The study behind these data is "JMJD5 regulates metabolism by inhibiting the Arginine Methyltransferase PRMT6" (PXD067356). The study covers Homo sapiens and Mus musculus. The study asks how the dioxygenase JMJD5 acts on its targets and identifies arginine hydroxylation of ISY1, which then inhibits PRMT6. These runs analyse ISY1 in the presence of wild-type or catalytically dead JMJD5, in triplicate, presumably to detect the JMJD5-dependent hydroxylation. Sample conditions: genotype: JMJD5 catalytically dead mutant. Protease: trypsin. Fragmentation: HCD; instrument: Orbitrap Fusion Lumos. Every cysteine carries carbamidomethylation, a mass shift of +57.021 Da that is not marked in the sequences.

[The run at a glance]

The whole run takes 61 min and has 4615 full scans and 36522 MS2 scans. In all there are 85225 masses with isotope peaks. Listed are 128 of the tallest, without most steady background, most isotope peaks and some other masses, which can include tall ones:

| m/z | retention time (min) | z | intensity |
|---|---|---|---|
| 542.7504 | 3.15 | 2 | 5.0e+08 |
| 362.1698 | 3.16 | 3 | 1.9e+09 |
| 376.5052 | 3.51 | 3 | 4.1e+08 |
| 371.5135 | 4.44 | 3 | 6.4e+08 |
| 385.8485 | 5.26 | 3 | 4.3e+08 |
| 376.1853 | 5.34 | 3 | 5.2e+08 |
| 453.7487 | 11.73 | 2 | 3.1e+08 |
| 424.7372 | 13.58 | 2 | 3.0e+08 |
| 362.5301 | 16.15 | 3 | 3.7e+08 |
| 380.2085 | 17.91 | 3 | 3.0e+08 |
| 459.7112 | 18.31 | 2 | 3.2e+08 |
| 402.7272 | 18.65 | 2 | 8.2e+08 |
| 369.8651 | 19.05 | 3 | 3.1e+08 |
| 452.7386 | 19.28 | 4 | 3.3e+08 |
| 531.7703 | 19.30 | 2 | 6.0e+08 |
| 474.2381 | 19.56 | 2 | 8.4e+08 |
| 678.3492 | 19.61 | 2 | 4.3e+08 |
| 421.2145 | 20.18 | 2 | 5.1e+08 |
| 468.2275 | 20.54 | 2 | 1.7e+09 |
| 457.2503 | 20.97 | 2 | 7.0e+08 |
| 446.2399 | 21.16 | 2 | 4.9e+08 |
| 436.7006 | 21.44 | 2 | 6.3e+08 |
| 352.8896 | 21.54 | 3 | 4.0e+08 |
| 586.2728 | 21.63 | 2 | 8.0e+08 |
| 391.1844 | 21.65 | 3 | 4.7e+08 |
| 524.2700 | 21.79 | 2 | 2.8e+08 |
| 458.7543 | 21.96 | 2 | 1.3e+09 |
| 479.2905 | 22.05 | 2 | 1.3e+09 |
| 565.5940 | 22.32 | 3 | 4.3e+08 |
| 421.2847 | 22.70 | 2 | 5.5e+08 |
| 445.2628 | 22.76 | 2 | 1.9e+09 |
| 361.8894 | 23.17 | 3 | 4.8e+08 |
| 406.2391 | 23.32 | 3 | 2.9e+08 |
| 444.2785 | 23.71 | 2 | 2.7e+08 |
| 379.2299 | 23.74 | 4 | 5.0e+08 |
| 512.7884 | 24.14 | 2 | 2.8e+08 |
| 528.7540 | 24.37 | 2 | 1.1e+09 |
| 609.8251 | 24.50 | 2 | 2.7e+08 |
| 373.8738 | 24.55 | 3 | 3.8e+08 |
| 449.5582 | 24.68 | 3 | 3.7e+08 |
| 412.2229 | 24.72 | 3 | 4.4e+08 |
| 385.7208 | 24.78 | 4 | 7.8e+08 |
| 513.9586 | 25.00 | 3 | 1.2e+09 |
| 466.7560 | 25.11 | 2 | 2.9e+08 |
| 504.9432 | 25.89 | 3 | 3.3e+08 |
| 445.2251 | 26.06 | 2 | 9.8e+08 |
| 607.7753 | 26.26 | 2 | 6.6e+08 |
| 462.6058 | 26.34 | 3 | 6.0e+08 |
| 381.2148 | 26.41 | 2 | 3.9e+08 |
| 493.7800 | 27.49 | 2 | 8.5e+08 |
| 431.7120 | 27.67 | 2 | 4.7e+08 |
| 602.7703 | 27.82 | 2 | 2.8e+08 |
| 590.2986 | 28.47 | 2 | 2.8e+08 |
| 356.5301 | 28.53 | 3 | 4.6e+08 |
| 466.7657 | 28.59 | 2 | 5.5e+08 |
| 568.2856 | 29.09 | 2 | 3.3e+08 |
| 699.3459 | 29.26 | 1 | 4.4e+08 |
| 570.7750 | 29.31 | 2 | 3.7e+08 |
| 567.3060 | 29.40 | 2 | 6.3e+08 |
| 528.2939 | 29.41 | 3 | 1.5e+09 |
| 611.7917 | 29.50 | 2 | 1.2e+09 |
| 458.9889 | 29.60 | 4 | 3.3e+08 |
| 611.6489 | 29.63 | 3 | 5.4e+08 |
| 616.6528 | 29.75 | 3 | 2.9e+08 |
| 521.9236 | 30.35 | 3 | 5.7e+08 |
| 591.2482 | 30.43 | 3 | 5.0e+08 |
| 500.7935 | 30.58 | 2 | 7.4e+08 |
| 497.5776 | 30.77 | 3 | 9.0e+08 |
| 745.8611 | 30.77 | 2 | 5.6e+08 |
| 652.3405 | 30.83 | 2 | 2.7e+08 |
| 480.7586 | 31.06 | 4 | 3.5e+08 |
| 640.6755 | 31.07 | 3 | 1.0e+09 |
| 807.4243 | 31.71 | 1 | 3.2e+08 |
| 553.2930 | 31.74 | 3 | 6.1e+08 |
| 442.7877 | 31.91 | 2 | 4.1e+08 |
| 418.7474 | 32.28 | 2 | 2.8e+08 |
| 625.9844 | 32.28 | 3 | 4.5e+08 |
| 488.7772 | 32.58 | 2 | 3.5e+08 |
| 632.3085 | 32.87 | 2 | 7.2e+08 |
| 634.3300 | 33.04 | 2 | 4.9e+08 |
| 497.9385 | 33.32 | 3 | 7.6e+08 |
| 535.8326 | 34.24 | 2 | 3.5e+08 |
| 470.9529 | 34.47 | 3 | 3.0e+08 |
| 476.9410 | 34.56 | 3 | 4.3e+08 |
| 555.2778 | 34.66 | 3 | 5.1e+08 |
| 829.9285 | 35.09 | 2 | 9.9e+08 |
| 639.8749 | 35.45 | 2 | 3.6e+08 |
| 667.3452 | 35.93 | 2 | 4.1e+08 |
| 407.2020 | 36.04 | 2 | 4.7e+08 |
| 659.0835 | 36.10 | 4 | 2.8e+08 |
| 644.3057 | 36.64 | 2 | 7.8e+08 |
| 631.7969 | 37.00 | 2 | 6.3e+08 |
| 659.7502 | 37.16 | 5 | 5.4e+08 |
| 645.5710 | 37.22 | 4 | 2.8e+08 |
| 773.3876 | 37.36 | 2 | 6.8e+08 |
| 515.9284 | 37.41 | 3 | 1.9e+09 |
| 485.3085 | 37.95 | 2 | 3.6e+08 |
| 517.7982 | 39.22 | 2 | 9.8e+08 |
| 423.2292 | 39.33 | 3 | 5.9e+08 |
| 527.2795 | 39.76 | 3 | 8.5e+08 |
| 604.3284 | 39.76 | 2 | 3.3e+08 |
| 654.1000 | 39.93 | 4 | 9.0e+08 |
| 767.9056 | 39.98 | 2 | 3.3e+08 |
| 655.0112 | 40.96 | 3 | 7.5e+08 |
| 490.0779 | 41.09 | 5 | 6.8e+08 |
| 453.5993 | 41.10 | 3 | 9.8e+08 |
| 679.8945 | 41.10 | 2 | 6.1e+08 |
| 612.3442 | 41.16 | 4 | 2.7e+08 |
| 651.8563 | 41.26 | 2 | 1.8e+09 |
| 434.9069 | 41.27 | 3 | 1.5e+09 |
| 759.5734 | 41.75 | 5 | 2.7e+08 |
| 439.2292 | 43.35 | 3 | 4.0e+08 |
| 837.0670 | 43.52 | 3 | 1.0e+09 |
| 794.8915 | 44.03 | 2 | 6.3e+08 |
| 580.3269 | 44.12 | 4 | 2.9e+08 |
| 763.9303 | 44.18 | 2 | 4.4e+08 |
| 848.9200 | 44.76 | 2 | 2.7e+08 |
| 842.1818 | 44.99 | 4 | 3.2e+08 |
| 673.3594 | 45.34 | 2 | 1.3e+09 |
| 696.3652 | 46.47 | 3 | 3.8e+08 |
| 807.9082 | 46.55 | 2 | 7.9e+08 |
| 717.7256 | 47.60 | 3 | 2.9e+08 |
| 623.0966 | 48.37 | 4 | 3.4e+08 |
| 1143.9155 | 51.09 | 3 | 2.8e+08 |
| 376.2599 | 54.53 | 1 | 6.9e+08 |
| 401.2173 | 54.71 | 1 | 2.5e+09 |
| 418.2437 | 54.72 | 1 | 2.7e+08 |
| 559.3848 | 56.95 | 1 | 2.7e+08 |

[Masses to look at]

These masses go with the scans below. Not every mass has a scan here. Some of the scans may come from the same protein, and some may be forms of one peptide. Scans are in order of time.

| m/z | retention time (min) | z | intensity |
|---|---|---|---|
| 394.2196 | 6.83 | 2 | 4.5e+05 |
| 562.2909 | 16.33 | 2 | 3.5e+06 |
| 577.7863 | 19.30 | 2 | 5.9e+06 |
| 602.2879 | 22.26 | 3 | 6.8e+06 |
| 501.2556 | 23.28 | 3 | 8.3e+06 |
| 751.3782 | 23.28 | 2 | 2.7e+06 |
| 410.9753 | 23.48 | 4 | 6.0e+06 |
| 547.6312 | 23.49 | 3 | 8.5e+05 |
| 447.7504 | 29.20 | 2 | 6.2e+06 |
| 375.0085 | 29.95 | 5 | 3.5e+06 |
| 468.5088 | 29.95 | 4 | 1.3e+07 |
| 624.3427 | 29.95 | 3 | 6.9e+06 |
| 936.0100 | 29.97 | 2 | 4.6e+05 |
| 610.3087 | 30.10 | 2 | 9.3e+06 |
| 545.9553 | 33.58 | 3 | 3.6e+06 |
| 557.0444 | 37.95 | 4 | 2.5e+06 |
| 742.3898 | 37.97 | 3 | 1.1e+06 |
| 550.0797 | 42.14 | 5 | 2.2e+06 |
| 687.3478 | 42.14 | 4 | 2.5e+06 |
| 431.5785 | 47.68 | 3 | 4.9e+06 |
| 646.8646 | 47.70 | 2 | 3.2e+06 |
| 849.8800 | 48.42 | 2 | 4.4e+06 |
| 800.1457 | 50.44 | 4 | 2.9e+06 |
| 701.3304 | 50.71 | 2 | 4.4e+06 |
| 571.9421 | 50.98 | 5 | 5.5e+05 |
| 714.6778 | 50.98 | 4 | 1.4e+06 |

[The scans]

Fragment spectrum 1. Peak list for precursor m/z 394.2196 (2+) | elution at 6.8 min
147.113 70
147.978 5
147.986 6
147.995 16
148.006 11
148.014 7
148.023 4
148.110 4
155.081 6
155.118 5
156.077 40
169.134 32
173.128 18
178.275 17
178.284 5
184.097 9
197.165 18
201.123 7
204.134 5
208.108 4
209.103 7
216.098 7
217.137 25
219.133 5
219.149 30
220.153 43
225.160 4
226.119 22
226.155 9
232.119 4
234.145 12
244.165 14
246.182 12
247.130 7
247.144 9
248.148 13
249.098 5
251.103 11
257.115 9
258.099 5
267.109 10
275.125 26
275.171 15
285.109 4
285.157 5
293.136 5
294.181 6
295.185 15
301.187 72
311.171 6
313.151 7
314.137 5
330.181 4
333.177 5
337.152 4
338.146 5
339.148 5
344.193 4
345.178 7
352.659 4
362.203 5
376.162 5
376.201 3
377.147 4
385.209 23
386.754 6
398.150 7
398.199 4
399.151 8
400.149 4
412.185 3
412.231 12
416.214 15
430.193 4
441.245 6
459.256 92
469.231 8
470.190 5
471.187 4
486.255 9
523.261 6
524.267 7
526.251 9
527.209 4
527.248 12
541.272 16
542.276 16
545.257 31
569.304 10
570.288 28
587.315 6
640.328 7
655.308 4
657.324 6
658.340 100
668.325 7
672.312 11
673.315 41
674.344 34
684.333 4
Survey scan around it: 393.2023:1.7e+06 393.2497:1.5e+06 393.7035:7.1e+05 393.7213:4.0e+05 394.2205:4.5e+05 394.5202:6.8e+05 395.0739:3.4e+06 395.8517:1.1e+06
Call: LSQPQSK
How sure: almost certain, 99%
Assigned peaks:
mz,ion
147.113,y1
173.128,a2
201.123,b2
234.145,y2
285.157,y5-H2O²⁺
301.187,a3
311.171,b3-H2O
313.151,internal-SQP
344.193,y3-H2O
345.178,y3-NH3
362.203,y3
441.245,y4-H2O
459.256,y4
569.304,y5-H2O
570.288,y5-NH3
587.315,y5
657.324,y6-NH3
674.344,y6
Likely co-fragmented peptide: KLEDGPK (2+, m/z 393.72): y2 244.165, y4 416.214, b4 486.255, y5 545.257, b6 640.328, y6 658.340

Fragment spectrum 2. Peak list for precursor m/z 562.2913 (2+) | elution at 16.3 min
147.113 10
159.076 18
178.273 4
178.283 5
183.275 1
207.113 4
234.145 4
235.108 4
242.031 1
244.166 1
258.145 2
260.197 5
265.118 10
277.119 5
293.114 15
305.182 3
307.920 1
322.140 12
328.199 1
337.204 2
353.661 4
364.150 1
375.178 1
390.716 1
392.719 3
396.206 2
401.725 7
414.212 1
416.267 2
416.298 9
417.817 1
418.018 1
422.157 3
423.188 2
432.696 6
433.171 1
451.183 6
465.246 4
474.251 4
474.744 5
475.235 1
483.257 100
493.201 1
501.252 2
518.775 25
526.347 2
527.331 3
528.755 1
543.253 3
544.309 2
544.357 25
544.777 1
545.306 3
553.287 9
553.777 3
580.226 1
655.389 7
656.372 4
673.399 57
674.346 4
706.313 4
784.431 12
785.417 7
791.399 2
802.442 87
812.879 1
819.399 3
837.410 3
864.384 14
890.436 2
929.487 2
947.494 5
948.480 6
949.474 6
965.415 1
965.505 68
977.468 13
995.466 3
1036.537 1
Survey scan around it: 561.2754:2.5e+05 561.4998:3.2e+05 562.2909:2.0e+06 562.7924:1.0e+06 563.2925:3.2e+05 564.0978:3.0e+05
Call: SAYEEQRIK
How sure: almost certain, 99%
Assigned peaks:
mz,ion
147.113,y1
159.076,b2
207.113,internal-AY-CO
235.108,internal-AY
260.197,y2
265.118,internal-YE-CO
293.114,internal-YE
322.140,b3
328.199,y5-H2O²⁺
337.204,y5²⁺
364.150,internal-AYE
392.719,y6-H2O²⁺
401.725,y6²⁺
414.212,internal-EQR
416.298,y3
422.157,internal-YEE
423.188,a4
432.696,b7²⁺
433.171,b4-H2O
451.183,b4
474.251,y7-H2O²⁺
474.744,y7-NH3²⁺
483.257,y7²⁺
518.775,y8²⁺
526.347,y4-H2O
527.331,y4-NH3
543.253,internal-EEQR
544.357,y4
553.287,p-H2O²⁺
553.777,p-NH3²⁺
580.226,b5
655.389,y5-H2O
656.372,y5-NH3
673.399,y5
784.431,y6-H2O
785.417,y6-NH3
802.442,y6
864.384,b7
947.494,y7-H2O
948.480,y7-NH3
949.474,a8
965.505,y7
977.468,b8
1036.537,y8

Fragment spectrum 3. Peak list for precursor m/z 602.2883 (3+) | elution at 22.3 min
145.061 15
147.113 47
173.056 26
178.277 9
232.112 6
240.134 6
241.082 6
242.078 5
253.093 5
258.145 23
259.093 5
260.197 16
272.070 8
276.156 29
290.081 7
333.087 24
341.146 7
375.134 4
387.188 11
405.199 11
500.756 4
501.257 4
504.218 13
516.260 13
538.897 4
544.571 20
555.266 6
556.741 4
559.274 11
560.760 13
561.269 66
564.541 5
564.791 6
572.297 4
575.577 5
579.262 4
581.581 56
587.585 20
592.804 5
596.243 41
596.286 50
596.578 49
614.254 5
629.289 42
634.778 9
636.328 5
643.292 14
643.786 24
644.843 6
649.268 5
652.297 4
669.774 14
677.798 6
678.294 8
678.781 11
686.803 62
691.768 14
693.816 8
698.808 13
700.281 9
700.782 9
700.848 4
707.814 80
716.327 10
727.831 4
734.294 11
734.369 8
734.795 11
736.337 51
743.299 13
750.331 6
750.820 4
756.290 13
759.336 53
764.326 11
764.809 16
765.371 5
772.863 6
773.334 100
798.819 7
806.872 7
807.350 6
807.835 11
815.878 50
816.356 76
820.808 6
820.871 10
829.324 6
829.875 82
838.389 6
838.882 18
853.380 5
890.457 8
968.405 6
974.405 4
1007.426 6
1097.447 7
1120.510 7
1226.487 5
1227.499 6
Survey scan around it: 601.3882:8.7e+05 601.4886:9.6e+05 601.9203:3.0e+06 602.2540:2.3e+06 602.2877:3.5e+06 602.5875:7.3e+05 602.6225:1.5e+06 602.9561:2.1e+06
Call: EEEEQRRAEEQMLK
How sure: almost certain, 99%
Assigned peaks:
mz,ion
147.113,y1
241.082,b2-H2O
259.093,b2
260.197,y2
516.260,y12³⁺
559.274,y13³⁺
572.297,y9-NH3²⁺
579.262,b9²⁺
596.286,p-H2O³⁺
634.778,b10-H2O²⁺
636.328,y10-NH3²⁺
643.786,b10²⁺
644.843,y10²⁺
698.808,b11-H2O²⁺
700.848,y11-NH3²⁺
707.814,b11²⁺
764.326,b12-H2O²⁺
765.371,y12-NH3²⁺
773.334,b12²⁺
820.871,b13-H2O²⁺
829.875,b13²⁺

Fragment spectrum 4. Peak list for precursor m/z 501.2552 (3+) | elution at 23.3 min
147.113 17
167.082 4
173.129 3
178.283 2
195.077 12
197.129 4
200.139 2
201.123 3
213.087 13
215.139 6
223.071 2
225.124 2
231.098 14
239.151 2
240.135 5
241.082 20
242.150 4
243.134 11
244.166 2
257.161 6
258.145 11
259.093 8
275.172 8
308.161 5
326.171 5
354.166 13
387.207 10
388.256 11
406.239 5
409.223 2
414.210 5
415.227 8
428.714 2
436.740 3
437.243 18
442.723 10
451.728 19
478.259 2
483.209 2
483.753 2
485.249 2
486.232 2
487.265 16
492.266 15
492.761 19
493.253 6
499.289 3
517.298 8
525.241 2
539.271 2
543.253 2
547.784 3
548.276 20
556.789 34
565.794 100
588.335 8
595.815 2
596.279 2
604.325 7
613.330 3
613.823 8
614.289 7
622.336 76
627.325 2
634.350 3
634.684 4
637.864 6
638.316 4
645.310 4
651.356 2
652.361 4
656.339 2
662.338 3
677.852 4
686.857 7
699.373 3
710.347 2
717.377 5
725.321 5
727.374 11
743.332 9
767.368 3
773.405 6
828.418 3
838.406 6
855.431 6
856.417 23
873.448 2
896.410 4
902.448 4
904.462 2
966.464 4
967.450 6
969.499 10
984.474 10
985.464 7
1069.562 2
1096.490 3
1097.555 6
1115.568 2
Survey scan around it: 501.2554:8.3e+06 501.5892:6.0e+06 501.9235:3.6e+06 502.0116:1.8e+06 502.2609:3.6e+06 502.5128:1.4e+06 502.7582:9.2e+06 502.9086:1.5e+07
Call: EELEQREAELQK
How sure: almost certain, 99%
Assigned peaks:
mz,ion
147.113,y1
215.139,internal-EL-CO
225.124,internal-EL-H2O
231.098,a2
241.082,b2-H2O
242.150,internal-LQ
243.134,internal-EL
257.161,y2-H2O
258.145,y2-NH3
259.093,b2
275.172,y2
354.166,b3-H2O
388.256,y3
414.210,internal-EQR
415.227,y10³⁺
437.243,y7²⁺
483.209,b4-H2O
485.249,internal-QREA
486.232,internal-REAE
492.266,y8-H2O²⁺
492.761,y8-NH3²⁺
499.289,y4-H2O
517.298,y4
543.253,internal-EQRE
556.789,y9-H2O²⁺
565.794,y9²⁺
588.335,y5
613.330,y10-H2O²⁺
613.823,y10-NH3²⁺
622.336,y10²⁺
677.852,y11-H2O²⁺
686.857,y11²⁺
699.373,y6-H2O
717.377,y6
767.368,b6-H2O
896.410,b7-H2O
967.450,b8-H2O
985.464,b8
1096.490,b9-H2O

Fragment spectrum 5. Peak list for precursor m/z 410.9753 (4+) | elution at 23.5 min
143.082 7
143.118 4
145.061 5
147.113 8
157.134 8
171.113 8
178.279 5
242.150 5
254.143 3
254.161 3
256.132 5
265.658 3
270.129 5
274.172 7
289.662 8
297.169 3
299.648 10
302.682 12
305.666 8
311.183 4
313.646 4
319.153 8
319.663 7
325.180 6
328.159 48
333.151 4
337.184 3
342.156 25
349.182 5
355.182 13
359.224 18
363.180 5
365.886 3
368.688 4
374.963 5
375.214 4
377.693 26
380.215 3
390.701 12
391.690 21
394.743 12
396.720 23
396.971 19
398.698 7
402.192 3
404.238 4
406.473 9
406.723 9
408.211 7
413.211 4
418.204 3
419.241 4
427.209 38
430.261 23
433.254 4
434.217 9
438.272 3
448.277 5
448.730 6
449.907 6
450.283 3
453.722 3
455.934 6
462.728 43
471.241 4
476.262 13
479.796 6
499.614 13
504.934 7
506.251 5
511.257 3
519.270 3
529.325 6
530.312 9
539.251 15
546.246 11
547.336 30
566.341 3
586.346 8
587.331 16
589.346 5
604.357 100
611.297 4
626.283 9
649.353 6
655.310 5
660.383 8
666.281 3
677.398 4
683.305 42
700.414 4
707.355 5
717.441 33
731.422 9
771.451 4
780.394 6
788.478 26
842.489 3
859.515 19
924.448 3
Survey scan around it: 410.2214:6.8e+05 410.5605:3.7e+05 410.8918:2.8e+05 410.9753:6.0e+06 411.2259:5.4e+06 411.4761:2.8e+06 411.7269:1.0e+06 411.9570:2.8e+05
Call: GSMNRHVAAIGPRFK
How sure: almost certain, 98%
Assigned peaks:
mz,ion
143.082,internal-AA
143.118,internal-VA-CO
145.061,b2
147.113,y1
171.113,internal-VA
242.150,internal-VAA
254.161,internal-PR
265.658,y4-NH3²⁺
274.172,y4²⁺
302.682,y5²⁺
311.183,internal-GPR
333.151,b6-H2O²⁺
342.156,b6²⁺
359.224,y6²⁺
365.886,y10³⁺
374.963,y13⁴⁺
375.214,y13⁴⁺ iso1
391.690,b7²⁺
394.743,y7²⁺
396.720,y14⁴⁺
396.971,y14⁴⁺ iso1
402.192,internal-MNR
406.473,p-H2O⁴⁺
406.723,p-NH3⁴⁺
408.211,internal-NRH
418.204,b8-H2O²⁺
427.209,b8²⁺
430.261,y8²⁺
433.254,y3-NH3
449.907,b13³⁺
450.283,y3
453.722,b9-H2O²⁺
455.934,y12³⁺
462.728,b9²⁺
479.796,y9²⁺
499.614,y13³⁺
519.270,b10²⁺
529.325,y4-H2O
530.312,y4-NH3
539.251,internal-MNRH
546.246,b5
547.336,y4
587.331,y5-NH3
604.357,y5
655.310,a6
666.281,b6-NH3
683.305,b6
700.414,y6-NH3
717.441,y6
771.451,y7-NH3
788.478,y7
842.489,y8-NH3
859.515,y8
924.448,b9

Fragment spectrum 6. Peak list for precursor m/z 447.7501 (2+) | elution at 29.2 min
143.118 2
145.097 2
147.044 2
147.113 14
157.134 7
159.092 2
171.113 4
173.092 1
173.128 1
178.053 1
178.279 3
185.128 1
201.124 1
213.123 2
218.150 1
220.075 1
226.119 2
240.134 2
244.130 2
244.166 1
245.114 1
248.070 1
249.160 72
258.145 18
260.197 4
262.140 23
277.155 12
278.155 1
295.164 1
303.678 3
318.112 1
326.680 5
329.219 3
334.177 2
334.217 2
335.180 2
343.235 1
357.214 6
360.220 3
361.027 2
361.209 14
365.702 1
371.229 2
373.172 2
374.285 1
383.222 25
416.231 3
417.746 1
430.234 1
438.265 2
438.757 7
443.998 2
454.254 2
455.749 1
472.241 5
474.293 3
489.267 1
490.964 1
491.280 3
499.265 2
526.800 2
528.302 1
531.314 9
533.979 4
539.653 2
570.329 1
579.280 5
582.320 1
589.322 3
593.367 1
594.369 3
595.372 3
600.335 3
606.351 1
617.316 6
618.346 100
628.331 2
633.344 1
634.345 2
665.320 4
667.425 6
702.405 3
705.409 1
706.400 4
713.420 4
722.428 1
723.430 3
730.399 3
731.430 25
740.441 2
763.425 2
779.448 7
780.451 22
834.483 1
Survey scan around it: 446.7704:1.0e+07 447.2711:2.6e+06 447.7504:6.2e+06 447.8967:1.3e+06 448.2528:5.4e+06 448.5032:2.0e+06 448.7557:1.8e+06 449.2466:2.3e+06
Call: YLSGLVDK
How sure: almost certain, 99%
Assigned peaks:
mz,ion
143.118,internal-GL-CO
147.113,y1
171.113,internal-GL
173.128,internal-LS-CO
201.124,internal-LS
240.134,internal-LSG-H2O
244.130,y2-H2O
245.114,y2-NH3
249.160,a2
258.145,internal-LSG
262.140,y2
277.155,b2
357.214,y7-H2O²⁺
361.209,y3
371.229,internal-LSGL
474.293,y4
531.314,y5
600.335,y6-H2O
618.346,y6
713.420,y7-H2O
731.430,y7

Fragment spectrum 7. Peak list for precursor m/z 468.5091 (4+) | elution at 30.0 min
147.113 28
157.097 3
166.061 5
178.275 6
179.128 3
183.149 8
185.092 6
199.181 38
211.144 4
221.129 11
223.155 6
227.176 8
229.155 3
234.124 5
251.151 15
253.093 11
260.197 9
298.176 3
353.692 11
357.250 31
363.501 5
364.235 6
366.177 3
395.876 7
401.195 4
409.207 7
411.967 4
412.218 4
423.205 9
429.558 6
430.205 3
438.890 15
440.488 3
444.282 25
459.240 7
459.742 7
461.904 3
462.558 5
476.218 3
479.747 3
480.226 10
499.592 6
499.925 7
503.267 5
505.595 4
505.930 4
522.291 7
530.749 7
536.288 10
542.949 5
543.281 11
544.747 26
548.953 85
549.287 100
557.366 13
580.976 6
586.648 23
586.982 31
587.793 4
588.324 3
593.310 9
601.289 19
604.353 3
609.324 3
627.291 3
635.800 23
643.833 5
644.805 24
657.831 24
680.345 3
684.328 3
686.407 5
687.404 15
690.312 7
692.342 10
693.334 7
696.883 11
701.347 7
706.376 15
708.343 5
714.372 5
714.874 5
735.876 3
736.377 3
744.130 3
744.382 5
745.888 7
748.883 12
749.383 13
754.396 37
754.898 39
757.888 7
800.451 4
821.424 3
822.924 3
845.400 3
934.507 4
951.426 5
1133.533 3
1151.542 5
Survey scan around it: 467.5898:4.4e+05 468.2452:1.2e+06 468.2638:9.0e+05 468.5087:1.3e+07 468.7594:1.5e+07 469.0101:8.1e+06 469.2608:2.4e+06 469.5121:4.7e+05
Call: ILHDADRIHNELSPLK
How sure: almost certain, 99%
Assigned peaks:
mz,ion
147.113,y1
157.097,internal-SP-CO
179.128,y3²⁺
183.149,internal-PL-CO
185.092,internal-SP
199.181,a2
211.144,internal-PL
223.155,internal-LH-CO
227.176,b2
251.151,internal-LH
253.093,internal-HD
260.197,y2
298.176,internal-LSP
357.250,y3
364.235,b3
366.177,internal-LHD
395.876,b10³⁺
411.967,y14⁴⁺
412.218,y14⁴⁺ iso1
438.890,b11³⁺
444.282,y4
503.267,y13³⁺
505.595,b13³⁺
505.930,b13³⁺ iso1
536.288,b9²⁺
548.953,y14³⁺
549.287,y14³⁺ iso1
557.366,y5
586.648,y15³⁺
586.982,y15³⁺ iso1
593.310,b10²⁺
657.831,b11²⁺
686.407,y6
696.883,y12²⁺
714.372,b12²⁺
714.874,b12²⁺ iso1
745.888,y13-NH3²⁺
748.883,b13-H2O²⁺
749.383,b13-H2O²⁺ iso1
754.396,y13²⁺
754.898,y13²⁺ iso1
757.888,b13²⁺
800.451,y7
821.424,b7
822.924,y14²⁺
934.507,b8

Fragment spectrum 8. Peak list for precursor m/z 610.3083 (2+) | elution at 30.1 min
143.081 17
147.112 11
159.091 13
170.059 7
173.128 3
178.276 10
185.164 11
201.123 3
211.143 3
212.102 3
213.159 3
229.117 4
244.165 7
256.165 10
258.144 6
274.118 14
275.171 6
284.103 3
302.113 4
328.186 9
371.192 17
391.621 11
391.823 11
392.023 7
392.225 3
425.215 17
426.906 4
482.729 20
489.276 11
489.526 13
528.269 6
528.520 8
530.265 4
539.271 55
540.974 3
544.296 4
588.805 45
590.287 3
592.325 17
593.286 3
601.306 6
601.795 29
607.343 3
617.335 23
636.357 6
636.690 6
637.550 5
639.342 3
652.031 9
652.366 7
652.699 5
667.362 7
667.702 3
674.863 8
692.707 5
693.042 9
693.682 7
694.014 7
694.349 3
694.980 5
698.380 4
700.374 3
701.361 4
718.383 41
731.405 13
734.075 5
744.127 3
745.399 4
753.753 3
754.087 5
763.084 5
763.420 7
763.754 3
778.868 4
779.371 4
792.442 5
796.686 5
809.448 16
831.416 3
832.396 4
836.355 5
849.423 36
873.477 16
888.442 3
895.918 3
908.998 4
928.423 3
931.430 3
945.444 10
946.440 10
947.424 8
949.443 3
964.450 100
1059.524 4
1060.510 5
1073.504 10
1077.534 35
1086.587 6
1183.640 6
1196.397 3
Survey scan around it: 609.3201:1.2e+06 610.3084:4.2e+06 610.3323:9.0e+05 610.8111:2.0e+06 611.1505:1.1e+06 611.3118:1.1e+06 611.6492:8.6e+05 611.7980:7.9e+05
Call: (ac)-ASAVMKNSNQK
How sure: more likely than not, 70%
Assigned peaks:
mz,ion
147.112,y1
258.144,y2-NH3
275.171,y2
371.192,b4
425.215,y7²⁺
590.287,y5
601.306,p-H2O²⁺
601.795,p-NH3²⁺
700.374,y6-H2O
701.361,y6-NH3
718.383,y6
832.396,y7-NH3
849.423,y7
928.423,b9-NH3
945.444,b9
946.440,b9 iso1
1073.504,b10

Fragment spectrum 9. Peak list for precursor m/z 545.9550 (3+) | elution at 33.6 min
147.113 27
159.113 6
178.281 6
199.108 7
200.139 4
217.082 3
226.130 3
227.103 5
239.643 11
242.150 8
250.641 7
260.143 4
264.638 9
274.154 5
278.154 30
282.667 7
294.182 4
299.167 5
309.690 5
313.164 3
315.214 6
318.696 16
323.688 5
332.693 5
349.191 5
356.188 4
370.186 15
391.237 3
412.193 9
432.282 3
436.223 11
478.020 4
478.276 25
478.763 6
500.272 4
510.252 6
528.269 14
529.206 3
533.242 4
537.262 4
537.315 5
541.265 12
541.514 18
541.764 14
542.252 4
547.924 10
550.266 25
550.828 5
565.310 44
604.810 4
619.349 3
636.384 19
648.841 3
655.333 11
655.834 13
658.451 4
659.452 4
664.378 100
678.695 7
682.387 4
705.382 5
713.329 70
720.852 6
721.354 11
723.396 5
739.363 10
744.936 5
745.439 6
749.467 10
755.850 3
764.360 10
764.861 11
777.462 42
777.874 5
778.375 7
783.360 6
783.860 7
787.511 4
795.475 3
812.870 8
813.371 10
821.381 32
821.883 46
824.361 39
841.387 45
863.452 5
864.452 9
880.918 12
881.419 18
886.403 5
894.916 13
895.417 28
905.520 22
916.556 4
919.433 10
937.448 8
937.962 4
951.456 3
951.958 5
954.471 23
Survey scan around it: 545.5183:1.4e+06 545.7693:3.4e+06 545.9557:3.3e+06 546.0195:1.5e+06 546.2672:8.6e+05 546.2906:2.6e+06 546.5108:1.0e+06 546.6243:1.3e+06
Call: EPLRSVLQYNSAMK
How sure: almost certain, 99%
Assigned peaks:
mz,ion
147.113,y1
199.108,a2
227.103,b2
239.643,b4-H2O²⁺
242.150,internal-LQ
260.143,y2-H2O
278.154,y2
332.693,b6-H2O²⁺
349.191,y3
412.193,y7-H2O²⁺
436.223,y4
478.276,b4-H2O
533.242,y5-NH3
550.266,y5
565.310,b5-H2O
648.841,y11²⁺
664.378,b6-H2O
682.387,b6
705.382,y12²⁺
713.329,y6
777.462,b7-H2O
795.475,b7
824.361,y7-NH3
841.387,y7
905.520,b8-H2O
937.448,y8-NH3
954.471,y8

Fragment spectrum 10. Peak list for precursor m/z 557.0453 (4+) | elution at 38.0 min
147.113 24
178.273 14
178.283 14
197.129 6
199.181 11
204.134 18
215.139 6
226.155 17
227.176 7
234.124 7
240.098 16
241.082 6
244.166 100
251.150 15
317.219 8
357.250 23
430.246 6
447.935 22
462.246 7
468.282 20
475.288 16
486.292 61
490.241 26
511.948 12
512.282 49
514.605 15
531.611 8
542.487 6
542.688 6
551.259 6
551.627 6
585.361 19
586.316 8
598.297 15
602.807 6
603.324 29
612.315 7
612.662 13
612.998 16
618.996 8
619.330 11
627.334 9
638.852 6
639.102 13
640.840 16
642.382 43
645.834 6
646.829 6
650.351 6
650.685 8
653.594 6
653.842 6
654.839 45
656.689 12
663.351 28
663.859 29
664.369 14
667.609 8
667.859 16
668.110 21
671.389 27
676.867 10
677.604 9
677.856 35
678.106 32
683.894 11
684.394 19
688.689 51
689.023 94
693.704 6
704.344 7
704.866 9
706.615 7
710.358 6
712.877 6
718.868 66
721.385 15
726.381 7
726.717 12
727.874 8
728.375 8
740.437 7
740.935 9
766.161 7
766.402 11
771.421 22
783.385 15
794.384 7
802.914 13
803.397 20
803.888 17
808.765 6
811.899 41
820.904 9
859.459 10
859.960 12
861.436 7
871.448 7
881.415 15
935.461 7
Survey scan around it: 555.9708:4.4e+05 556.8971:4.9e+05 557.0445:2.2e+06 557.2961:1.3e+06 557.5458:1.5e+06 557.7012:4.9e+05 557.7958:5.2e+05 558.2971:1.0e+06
Call: EQLHLYDTRGLQEGVELPK
How sure: almost certain, 99%
Assigned peaks:
mz,ion
147.113,y1
226.155,y2-H2O
240.098,b2-H2O
241.082,b2-NH3
244.166,y2
251.150,internal-LH
357.250,y3
468.282,y4-H2O
486.292,y4
490.241,b4-H2O
585.361,y5
598.297,b10-H2O²⁺
603.324,b5-H2O
618.996,y16³⁺
619.330,y16³⁺ iso1
642.382,y6
654.839,b11-H2O²⁺
656.689,y17³⁺
712.877,y13-NH3²⁺
718.868,b12-H2O²⁺
721.385,y13²⁺
727.874,b12²⁺
728.375,b12²⁺ iso1
771.421,y7
783.385,b13-H2O²⁺
802.914,y14²⁺
811.899,b14-H2O²⁺
820.904,b14²⁺
859.459,y15²⁺
859.960,y15²⁺ iso1
861.436,b15-H2O²⁺
881.415,b7-H2O

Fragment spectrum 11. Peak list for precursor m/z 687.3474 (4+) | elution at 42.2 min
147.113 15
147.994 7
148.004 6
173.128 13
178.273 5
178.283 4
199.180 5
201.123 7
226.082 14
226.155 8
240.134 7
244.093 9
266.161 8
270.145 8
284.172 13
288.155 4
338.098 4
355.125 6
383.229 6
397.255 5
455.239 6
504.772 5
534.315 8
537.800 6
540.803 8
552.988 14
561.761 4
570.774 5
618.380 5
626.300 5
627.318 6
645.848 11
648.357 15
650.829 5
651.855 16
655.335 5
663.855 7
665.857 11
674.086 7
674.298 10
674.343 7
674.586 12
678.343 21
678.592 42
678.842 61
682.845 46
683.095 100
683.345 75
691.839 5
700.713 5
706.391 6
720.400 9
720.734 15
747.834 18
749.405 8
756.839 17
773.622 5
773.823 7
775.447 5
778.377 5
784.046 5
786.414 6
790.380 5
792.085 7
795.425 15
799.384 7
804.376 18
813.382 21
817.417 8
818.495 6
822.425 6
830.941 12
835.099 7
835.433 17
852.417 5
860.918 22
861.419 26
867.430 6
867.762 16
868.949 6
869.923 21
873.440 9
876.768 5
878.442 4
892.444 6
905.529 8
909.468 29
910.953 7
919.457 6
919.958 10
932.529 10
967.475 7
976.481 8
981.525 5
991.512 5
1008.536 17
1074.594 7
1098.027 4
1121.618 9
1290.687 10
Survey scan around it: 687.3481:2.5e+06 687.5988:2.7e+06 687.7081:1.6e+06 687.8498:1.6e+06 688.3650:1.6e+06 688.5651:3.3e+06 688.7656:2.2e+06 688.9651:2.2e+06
Call: ENEEELERHAQFLLVNFNHIHK
How sure: almost certain, 99%
Assigned peaks:
mz,ion
147.113,y1
226.082,b2-H2O
244.093,b2
266.161,y2-H2O
284.172,y2
355.125,b3-H2O
397.255,y3
455.239,y7²⁺
504.772,y8²⁺
534.315,y4
648.357,y5
674.298,b11-H2O²⁺
682.845,p-H2O⁴⁺
683.095,p-NH3⁴⁺
683.345,p-NH3⁴⁺ iso1
747.834,b12-H2O²⁺
756.839,b12²⁺
784.046,b19³⁺
792.085,y19³⁺
795.425,y6
804.376,b13-H2O²⁺
813.382,b13²⁺
835.099,y20³⁺
835.433,y20³⁺ iso1
860.918,b14-H2O²⁺
861.419,b14-H2O²⁺ iso1
867.430,b21³⁺
867.762,b21³⁺ iso1
869.923,b14²⁺
892.444,y7-NH3
909.468,y7
919.457,b15²⁺
919.958,b15²⁺ iso1
967.475,b16-H2O²⁺
976.481,b16²⁺
991.512,y8-NH3
1008.536,y8
1098.027,b18-H2O²⁺
1121.618,y9

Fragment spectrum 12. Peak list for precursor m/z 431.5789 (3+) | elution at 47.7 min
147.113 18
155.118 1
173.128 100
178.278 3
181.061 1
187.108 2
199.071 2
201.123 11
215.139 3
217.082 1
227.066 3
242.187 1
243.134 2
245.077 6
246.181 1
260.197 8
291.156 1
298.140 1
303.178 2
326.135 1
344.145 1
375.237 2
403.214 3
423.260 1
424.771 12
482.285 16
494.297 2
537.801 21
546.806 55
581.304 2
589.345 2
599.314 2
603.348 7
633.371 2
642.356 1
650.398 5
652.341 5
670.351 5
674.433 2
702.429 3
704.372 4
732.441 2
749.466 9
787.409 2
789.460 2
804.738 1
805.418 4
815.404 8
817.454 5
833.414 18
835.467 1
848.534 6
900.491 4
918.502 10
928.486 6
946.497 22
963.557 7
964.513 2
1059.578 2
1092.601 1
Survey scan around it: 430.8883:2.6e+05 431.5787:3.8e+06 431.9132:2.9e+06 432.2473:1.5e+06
Call: SLEDVVRAYLK
How sure: almost certain, 99%
Assigned peaks:
mz,ion
147.113,y1
173.128,a2
201.123,b2
215.139,internal-LE-CO
217.082,internal-ED-CO
227.066,internal-ED-H2O
242.187,y2-H2O
243.134,internal-LE
245.077,internal-ED
260.197,y2
326.135,internal-EDV-H2O
344.145,internal-EDV
375.237,y6²⁺
423.260,y3
424.771,y7²⁺
482.285,y8²⁺
494.297,y4
537.801,y9-H2O²⁺
546.806,y9²⁺
603.348,y10²⁺
633.371,y5-NH3
650.398,y5
732.441,y6-NH3
749.466,y6
848.534,y7
963.557,y8
1092.601,y9

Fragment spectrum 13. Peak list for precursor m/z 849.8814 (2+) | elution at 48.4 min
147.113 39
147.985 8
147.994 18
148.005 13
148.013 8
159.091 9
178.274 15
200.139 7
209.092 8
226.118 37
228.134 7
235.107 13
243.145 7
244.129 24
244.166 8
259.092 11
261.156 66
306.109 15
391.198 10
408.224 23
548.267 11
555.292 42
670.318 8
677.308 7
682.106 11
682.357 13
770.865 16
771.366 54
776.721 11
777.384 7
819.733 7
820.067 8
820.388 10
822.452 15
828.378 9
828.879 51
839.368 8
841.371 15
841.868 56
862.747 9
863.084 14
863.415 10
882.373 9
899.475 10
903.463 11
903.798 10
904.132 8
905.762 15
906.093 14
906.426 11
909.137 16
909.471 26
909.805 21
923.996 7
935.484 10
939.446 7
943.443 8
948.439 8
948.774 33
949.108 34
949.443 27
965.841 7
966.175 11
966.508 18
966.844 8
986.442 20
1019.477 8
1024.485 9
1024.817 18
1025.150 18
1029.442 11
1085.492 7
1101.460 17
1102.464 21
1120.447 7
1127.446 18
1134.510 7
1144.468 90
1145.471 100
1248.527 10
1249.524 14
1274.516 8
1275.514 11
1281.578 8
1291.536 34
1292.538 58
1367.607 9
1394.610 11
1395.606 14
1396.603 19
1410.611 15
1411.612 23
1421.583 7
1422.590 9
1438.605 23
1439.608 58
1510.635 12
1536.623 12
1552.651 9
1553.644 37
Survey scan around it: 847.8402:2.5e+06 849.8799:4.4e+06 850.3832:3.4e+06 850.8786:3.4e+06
Call: (carb)-DFYQREFDFFNK
How sure: more likely than not, 70%
Assigned peaks:
mz,ion
147.113,y1
243.145,y2-H2O
244.129,y2-NH3
261.156,y2
306.109,b2
391.198,y3-NH3
408.224,y3
555.292,y4
670.318,y5
770.865,y11²⁺
841.371,p-NH3²⁺
882.373,b6
1029.442,b7
1127.446,b8-NH3
1144.468,b8
1145.471,b8 iso1
1274.516,b9-NH3
1275.514,b9-NH3 iso1
1291.536,b9
1410.611,a10
1411.612,a10 iso1
1421.583,b10-NH3
1422.590,b10-NH3 iso1
1438.605,b10
1552.651,b11

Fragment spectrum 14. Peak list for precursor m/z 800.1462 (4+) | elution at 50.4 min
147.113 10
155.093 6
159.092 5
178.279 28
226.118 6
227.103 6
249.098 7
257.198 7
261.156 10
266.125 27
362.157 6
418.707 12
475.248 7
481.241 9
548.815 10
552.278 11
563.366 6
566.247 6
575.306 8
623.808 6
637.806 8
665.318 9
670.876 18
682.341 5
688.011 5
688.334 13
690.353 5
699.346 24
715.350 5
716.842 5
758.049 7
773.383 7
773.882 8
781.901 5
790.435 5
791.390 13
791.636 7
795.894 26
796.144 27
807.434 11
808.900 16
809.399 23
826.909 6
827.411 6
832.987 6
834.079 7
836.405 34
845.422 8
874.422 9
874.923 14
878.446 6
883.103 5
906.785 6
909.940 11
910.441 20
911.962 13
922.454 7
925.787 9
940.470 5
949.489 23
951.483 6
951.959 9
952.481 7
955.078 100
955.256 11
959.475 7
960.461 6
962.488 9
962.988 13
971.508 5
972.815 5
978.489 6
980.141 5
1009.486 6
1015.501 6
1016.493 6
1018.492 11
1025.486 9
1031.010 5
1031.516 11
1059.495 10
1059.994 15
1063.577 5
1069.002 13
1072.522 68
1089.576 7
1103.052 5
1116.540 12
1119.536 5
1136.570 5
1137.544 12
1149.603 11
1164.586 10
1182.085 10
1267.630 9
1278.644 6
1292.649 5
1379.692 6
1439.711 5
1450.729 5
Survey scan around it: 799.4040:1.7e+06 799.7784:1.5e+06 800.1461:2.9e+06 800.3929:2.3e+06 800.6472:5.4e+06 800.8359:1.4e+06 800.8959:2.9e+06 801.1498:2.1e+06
Call: HQNWVSGLSQHTGLAMATESILHFAGYNK
How sure: almost certain, 99%
Assigned peaks:
mz,ion
147.113,y1
159.092,W immonium
249.098,b2-NH3
261.156,y2
266.125,b2
362.157,b3-H2O
418.707,y7²⁺
475.248,y8²⁺
481.241,y4
552.278,y5
566.247,b4
575.306,y10²⁺
637.806,b11²⁺
665.318,b5
688.334,b12²⁺
690.353,y12²⁺
699.346,y6
716.842,b13²⁺
773.383,b14²⁺
773.882,b14²⁺ iso1
791.390,y14²⁺
795.894,p-NH3⁴⁺
796.144,p-NH3⁴⁺ iso1
808.900,b15²⁺
809.399,b15²⁺ iso1
826.909,y15²⁺
827.411,y15²⁺ iso1
836.405,y7
874.422,b16²⁺
874.923,b16²⁺ iso1
909.940,b17²⁺
910.441,b17²⁺ iso1
911.962,y17²⁺
922.454,b8
949.489,y8
960.461,b18²⁺
962.488,y18²⁺
962.988,y18²⁺ iso1
1009.486,b9
1031.010,y19²⁺
1031.516,y19²⁺ iso1
1059.495,b20-H2O²⁺
1059.994,b20-NH3²⁺
1119.536,b10-H2O
1137.544,b10
1149.603,y10
1278.644,y11
1379.692,y12
1450.729,y13

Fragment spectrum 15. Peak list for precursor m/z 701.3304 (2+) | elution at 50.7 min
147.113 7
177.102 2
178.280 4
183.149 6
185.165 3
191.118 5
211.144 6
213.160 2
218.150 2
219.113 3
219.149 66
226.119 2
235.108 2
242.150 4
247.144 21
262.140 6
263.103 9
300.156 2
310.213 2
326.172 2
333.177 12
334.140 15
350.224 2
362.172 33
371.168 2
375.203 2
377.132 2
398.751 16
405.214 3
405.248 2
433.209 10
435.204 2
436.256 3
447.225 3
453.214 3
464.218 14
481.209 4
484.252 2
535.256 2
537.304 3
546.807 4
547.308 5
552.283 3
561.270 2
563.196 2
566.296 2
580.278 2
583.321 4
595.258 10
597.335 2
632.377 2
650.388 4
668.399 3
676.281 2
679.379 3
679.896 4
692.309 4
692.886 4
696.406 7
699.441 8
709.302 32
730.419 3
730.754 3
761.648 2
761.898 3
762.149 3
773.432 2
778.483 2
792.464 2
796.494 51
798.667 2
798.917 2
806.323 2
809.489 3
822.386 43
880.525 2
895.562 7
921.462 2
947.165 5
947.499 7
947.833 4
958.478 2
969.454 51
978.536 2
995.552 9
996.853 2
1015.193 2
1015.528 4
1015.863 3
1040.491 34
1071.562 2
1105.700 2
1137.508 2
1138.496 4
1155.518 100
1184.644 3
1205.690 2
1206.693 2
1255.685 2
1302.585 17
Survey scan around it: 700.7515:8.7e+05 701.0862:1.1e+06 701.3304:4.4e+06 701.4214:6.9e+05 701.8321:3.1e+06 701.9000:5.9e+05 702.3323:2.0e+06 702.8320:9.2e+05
Call: VFDAFLNMMADK
How sure: almost certain, 99%
Assigned peaks:
mz,ion
147.113,y1
191.118,internal-AF-CO
219.113,internal-AF
219.149,a2
235.108,internal-FD-CO
247.144,b2
262.140,y2
263.103,internal-FD
333.177,y3
334.140,internal-FDA
362.172,b3
375.203,internal-FLN
377.132,internal-NMM
405.214,a4
433.209,b4
447.225,internal-DAFL
464.218,y4
481.209,internal-FDAF
552.283,a5
580.278,b5
595.258,y5
709.302,y6
822.386,y7
969.454,y8
1040.491,y9
1137.508,y10-H2O
1138.496,y10-NH3
1155.518,y10
1302.585,y11

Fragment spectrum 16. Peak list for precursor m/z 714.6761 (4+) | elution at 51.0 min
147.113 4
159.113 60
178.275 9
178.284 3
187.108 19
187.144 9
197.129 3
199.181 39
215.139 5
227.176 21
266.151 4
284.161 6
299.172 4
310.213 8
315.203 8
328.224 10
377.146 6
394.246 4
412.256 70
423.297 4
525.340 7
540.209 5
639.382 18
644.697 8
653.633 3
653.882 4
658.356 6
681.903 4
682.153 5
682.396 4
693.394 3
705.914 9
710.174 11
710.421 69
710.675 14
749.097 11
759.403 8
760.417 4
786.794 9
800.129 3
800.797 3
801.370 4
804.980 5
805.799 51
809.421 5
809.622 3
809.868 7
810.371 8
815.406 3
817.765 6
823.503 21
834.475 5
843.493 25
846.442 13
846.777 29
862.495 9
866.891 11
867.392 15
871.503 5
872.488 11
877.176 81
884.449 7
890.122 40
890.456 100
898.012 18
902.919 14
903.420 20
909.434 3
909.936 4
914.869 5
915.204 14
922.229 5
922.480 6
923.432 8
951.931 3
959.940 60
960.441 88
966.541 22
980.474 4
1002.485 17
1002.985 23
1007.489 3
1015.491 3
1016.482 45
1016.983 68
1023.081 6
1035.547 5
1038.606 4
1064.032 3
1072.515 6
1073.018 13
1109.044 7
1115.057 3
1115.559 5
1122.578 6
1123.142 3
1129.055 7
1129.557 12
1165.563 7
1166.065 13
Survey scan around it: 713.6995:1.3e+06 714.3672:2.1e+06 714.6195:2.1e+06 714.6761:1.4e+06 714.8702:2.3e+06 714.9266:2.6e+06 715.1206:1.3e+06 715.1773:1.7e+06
Call: LLTLGLSLLHADVVPNATIRNVLREK
How sure: almost certain, 99%
Assigned peaks:
mz,ion
147.113,y1
199.181,a2
227.176,b2
310.213,b3-H2O
328.224,b3
423.297,b4-H2O
644.697,y17³⁺
682.396,y18³⁺
705.914,y12²⁺
710.174,p-H2O⁴⁺
710.421,p-NH3⁴⁺
710.675,p-NH3⁴⁺ iso1
749.097,y20³⁺
786.794,y21³⁺
804.980,y14²⁺
805.799,y22³⁺
843.493,y23³⁺
862.495,y15²⁺
877.176,y24³⁺
898.012,y16²⁺
914.869,y25³⁺
915.204,y25³⁺ iso1
966.541,y17²⁺
1023.081,y18²⁺
1123.142,y20²⁺

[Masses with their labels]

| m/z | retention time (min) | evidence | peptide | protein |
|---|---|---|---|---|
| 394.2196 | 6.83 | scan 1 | LSQPQSK | NKIRAS1 |
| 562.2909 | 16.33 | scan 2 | SAYEEQRIK | EIF3A |
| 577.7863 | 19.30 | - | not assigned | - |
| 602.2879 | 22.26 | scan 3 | EEEEQRRAEEQMLK | EIF3A |
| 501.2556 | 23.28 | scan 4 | EELEQREAELQK | EIF3A |
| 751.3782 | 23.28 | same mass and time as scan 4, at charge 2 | EELEQREAELQK | EIF3A |
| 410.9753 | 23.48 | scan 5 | GSMNRHVAAIGPRFK | PI4KA (or a close relative) |
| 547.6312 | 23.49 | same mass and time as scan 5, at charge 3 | GSMNRHVAAIGPRFK | PI4KA (or a close relative) |
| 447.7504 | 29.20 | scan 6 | YLSGLVDK | PI4KA |
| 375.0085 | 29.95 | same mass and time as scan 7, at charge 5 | ILHDADRIHNELSPLK | PI4KA |
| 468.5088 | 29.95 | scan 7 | ILHDADRIHNELSPLK | PI4KA |
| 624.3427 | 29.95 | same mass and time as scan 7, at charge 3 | ILHDADRIHNELSPLK | PI4KA |
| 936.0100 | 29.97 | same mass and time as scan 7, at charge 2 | ILHDADRIHNELSPLK | PI4KA |
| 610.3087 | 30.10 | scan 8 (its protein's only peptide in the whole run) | (ac)-ASAVMKNSNQK (uncertain) | Tulp1, if the peptide is right (rests on one peptide) |
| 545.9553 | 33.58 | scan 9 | EPLRSVLQYNSAMK | PI4KA |
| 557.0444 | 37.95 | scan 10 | EQLHLYDTRGLQEGVELPK | NKIRAS1 |
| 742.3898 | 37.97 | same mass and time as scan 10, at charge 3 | EQLHLYDTRGLQEGVELPK | NKIRAS1 |
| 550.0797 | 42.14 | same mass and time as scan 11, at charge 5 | ENEEELERHAQFLLVNFNHIHK | PI4KA |
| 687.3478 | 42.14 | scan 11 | ENEEELERHAQFLLVNFNHIHK | PI4KA |
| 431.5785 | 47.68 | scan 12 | SLEDVVRAYLK | EIF3A |
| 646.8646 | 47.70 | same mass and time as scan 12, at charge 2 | SLEDVVRAYLK | EIF3A |
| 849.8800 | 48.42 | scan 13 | (carb)-DFYQREFDFFNK (uncertain) | PI4KA (or a close relative), if the peptide is right |
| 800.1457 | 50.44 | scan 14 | HQNWVSGLSQHTGLAMATESILHFAGYNK | PI4KA |
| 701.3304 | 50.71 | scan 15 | VFDAFLNMMADK | PI4KA |
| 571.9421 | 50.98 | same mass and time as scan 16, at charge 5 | LLTLGLSLLHADVVPNATIRNVLREK | PI4KA (or a close relative) |
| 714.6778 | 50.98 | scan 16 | LLTLGLSLLHADVVPNATIRNVLREK | PI4KA (or a close relative) |

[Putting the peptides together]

- Scans 1 and 10: 2 peptides of NF-kappa-B inhibitor-interacting Ras-like protein 1 (NKIRAS1, Q9NYS0). These scans cover residues 55-73 and 168-174 of its 192 residues.
- Scans 2, 3, 4 and 12: 4 peptides of Eukaryotic translation initiation factor 3 subunit A (EIF3A, Q14152). These scans cover residues 85-95, 592-603, 712-720 and 811-824 of its 1382 residues.
- Scans 5, 6, 7, 9, 11, 14, 15 and 16: 8 peptides of Phosphatidylinositol 4-kinase alpha (PI4KA, P42356). These scans cover residues 417-432, 839-852, 943-954, 959-980, 989-996, 1087-1115 and 1337-1377 of its 2102 residues. 2 of the peptides could also come from a close relative. Scan 13 may belong here too.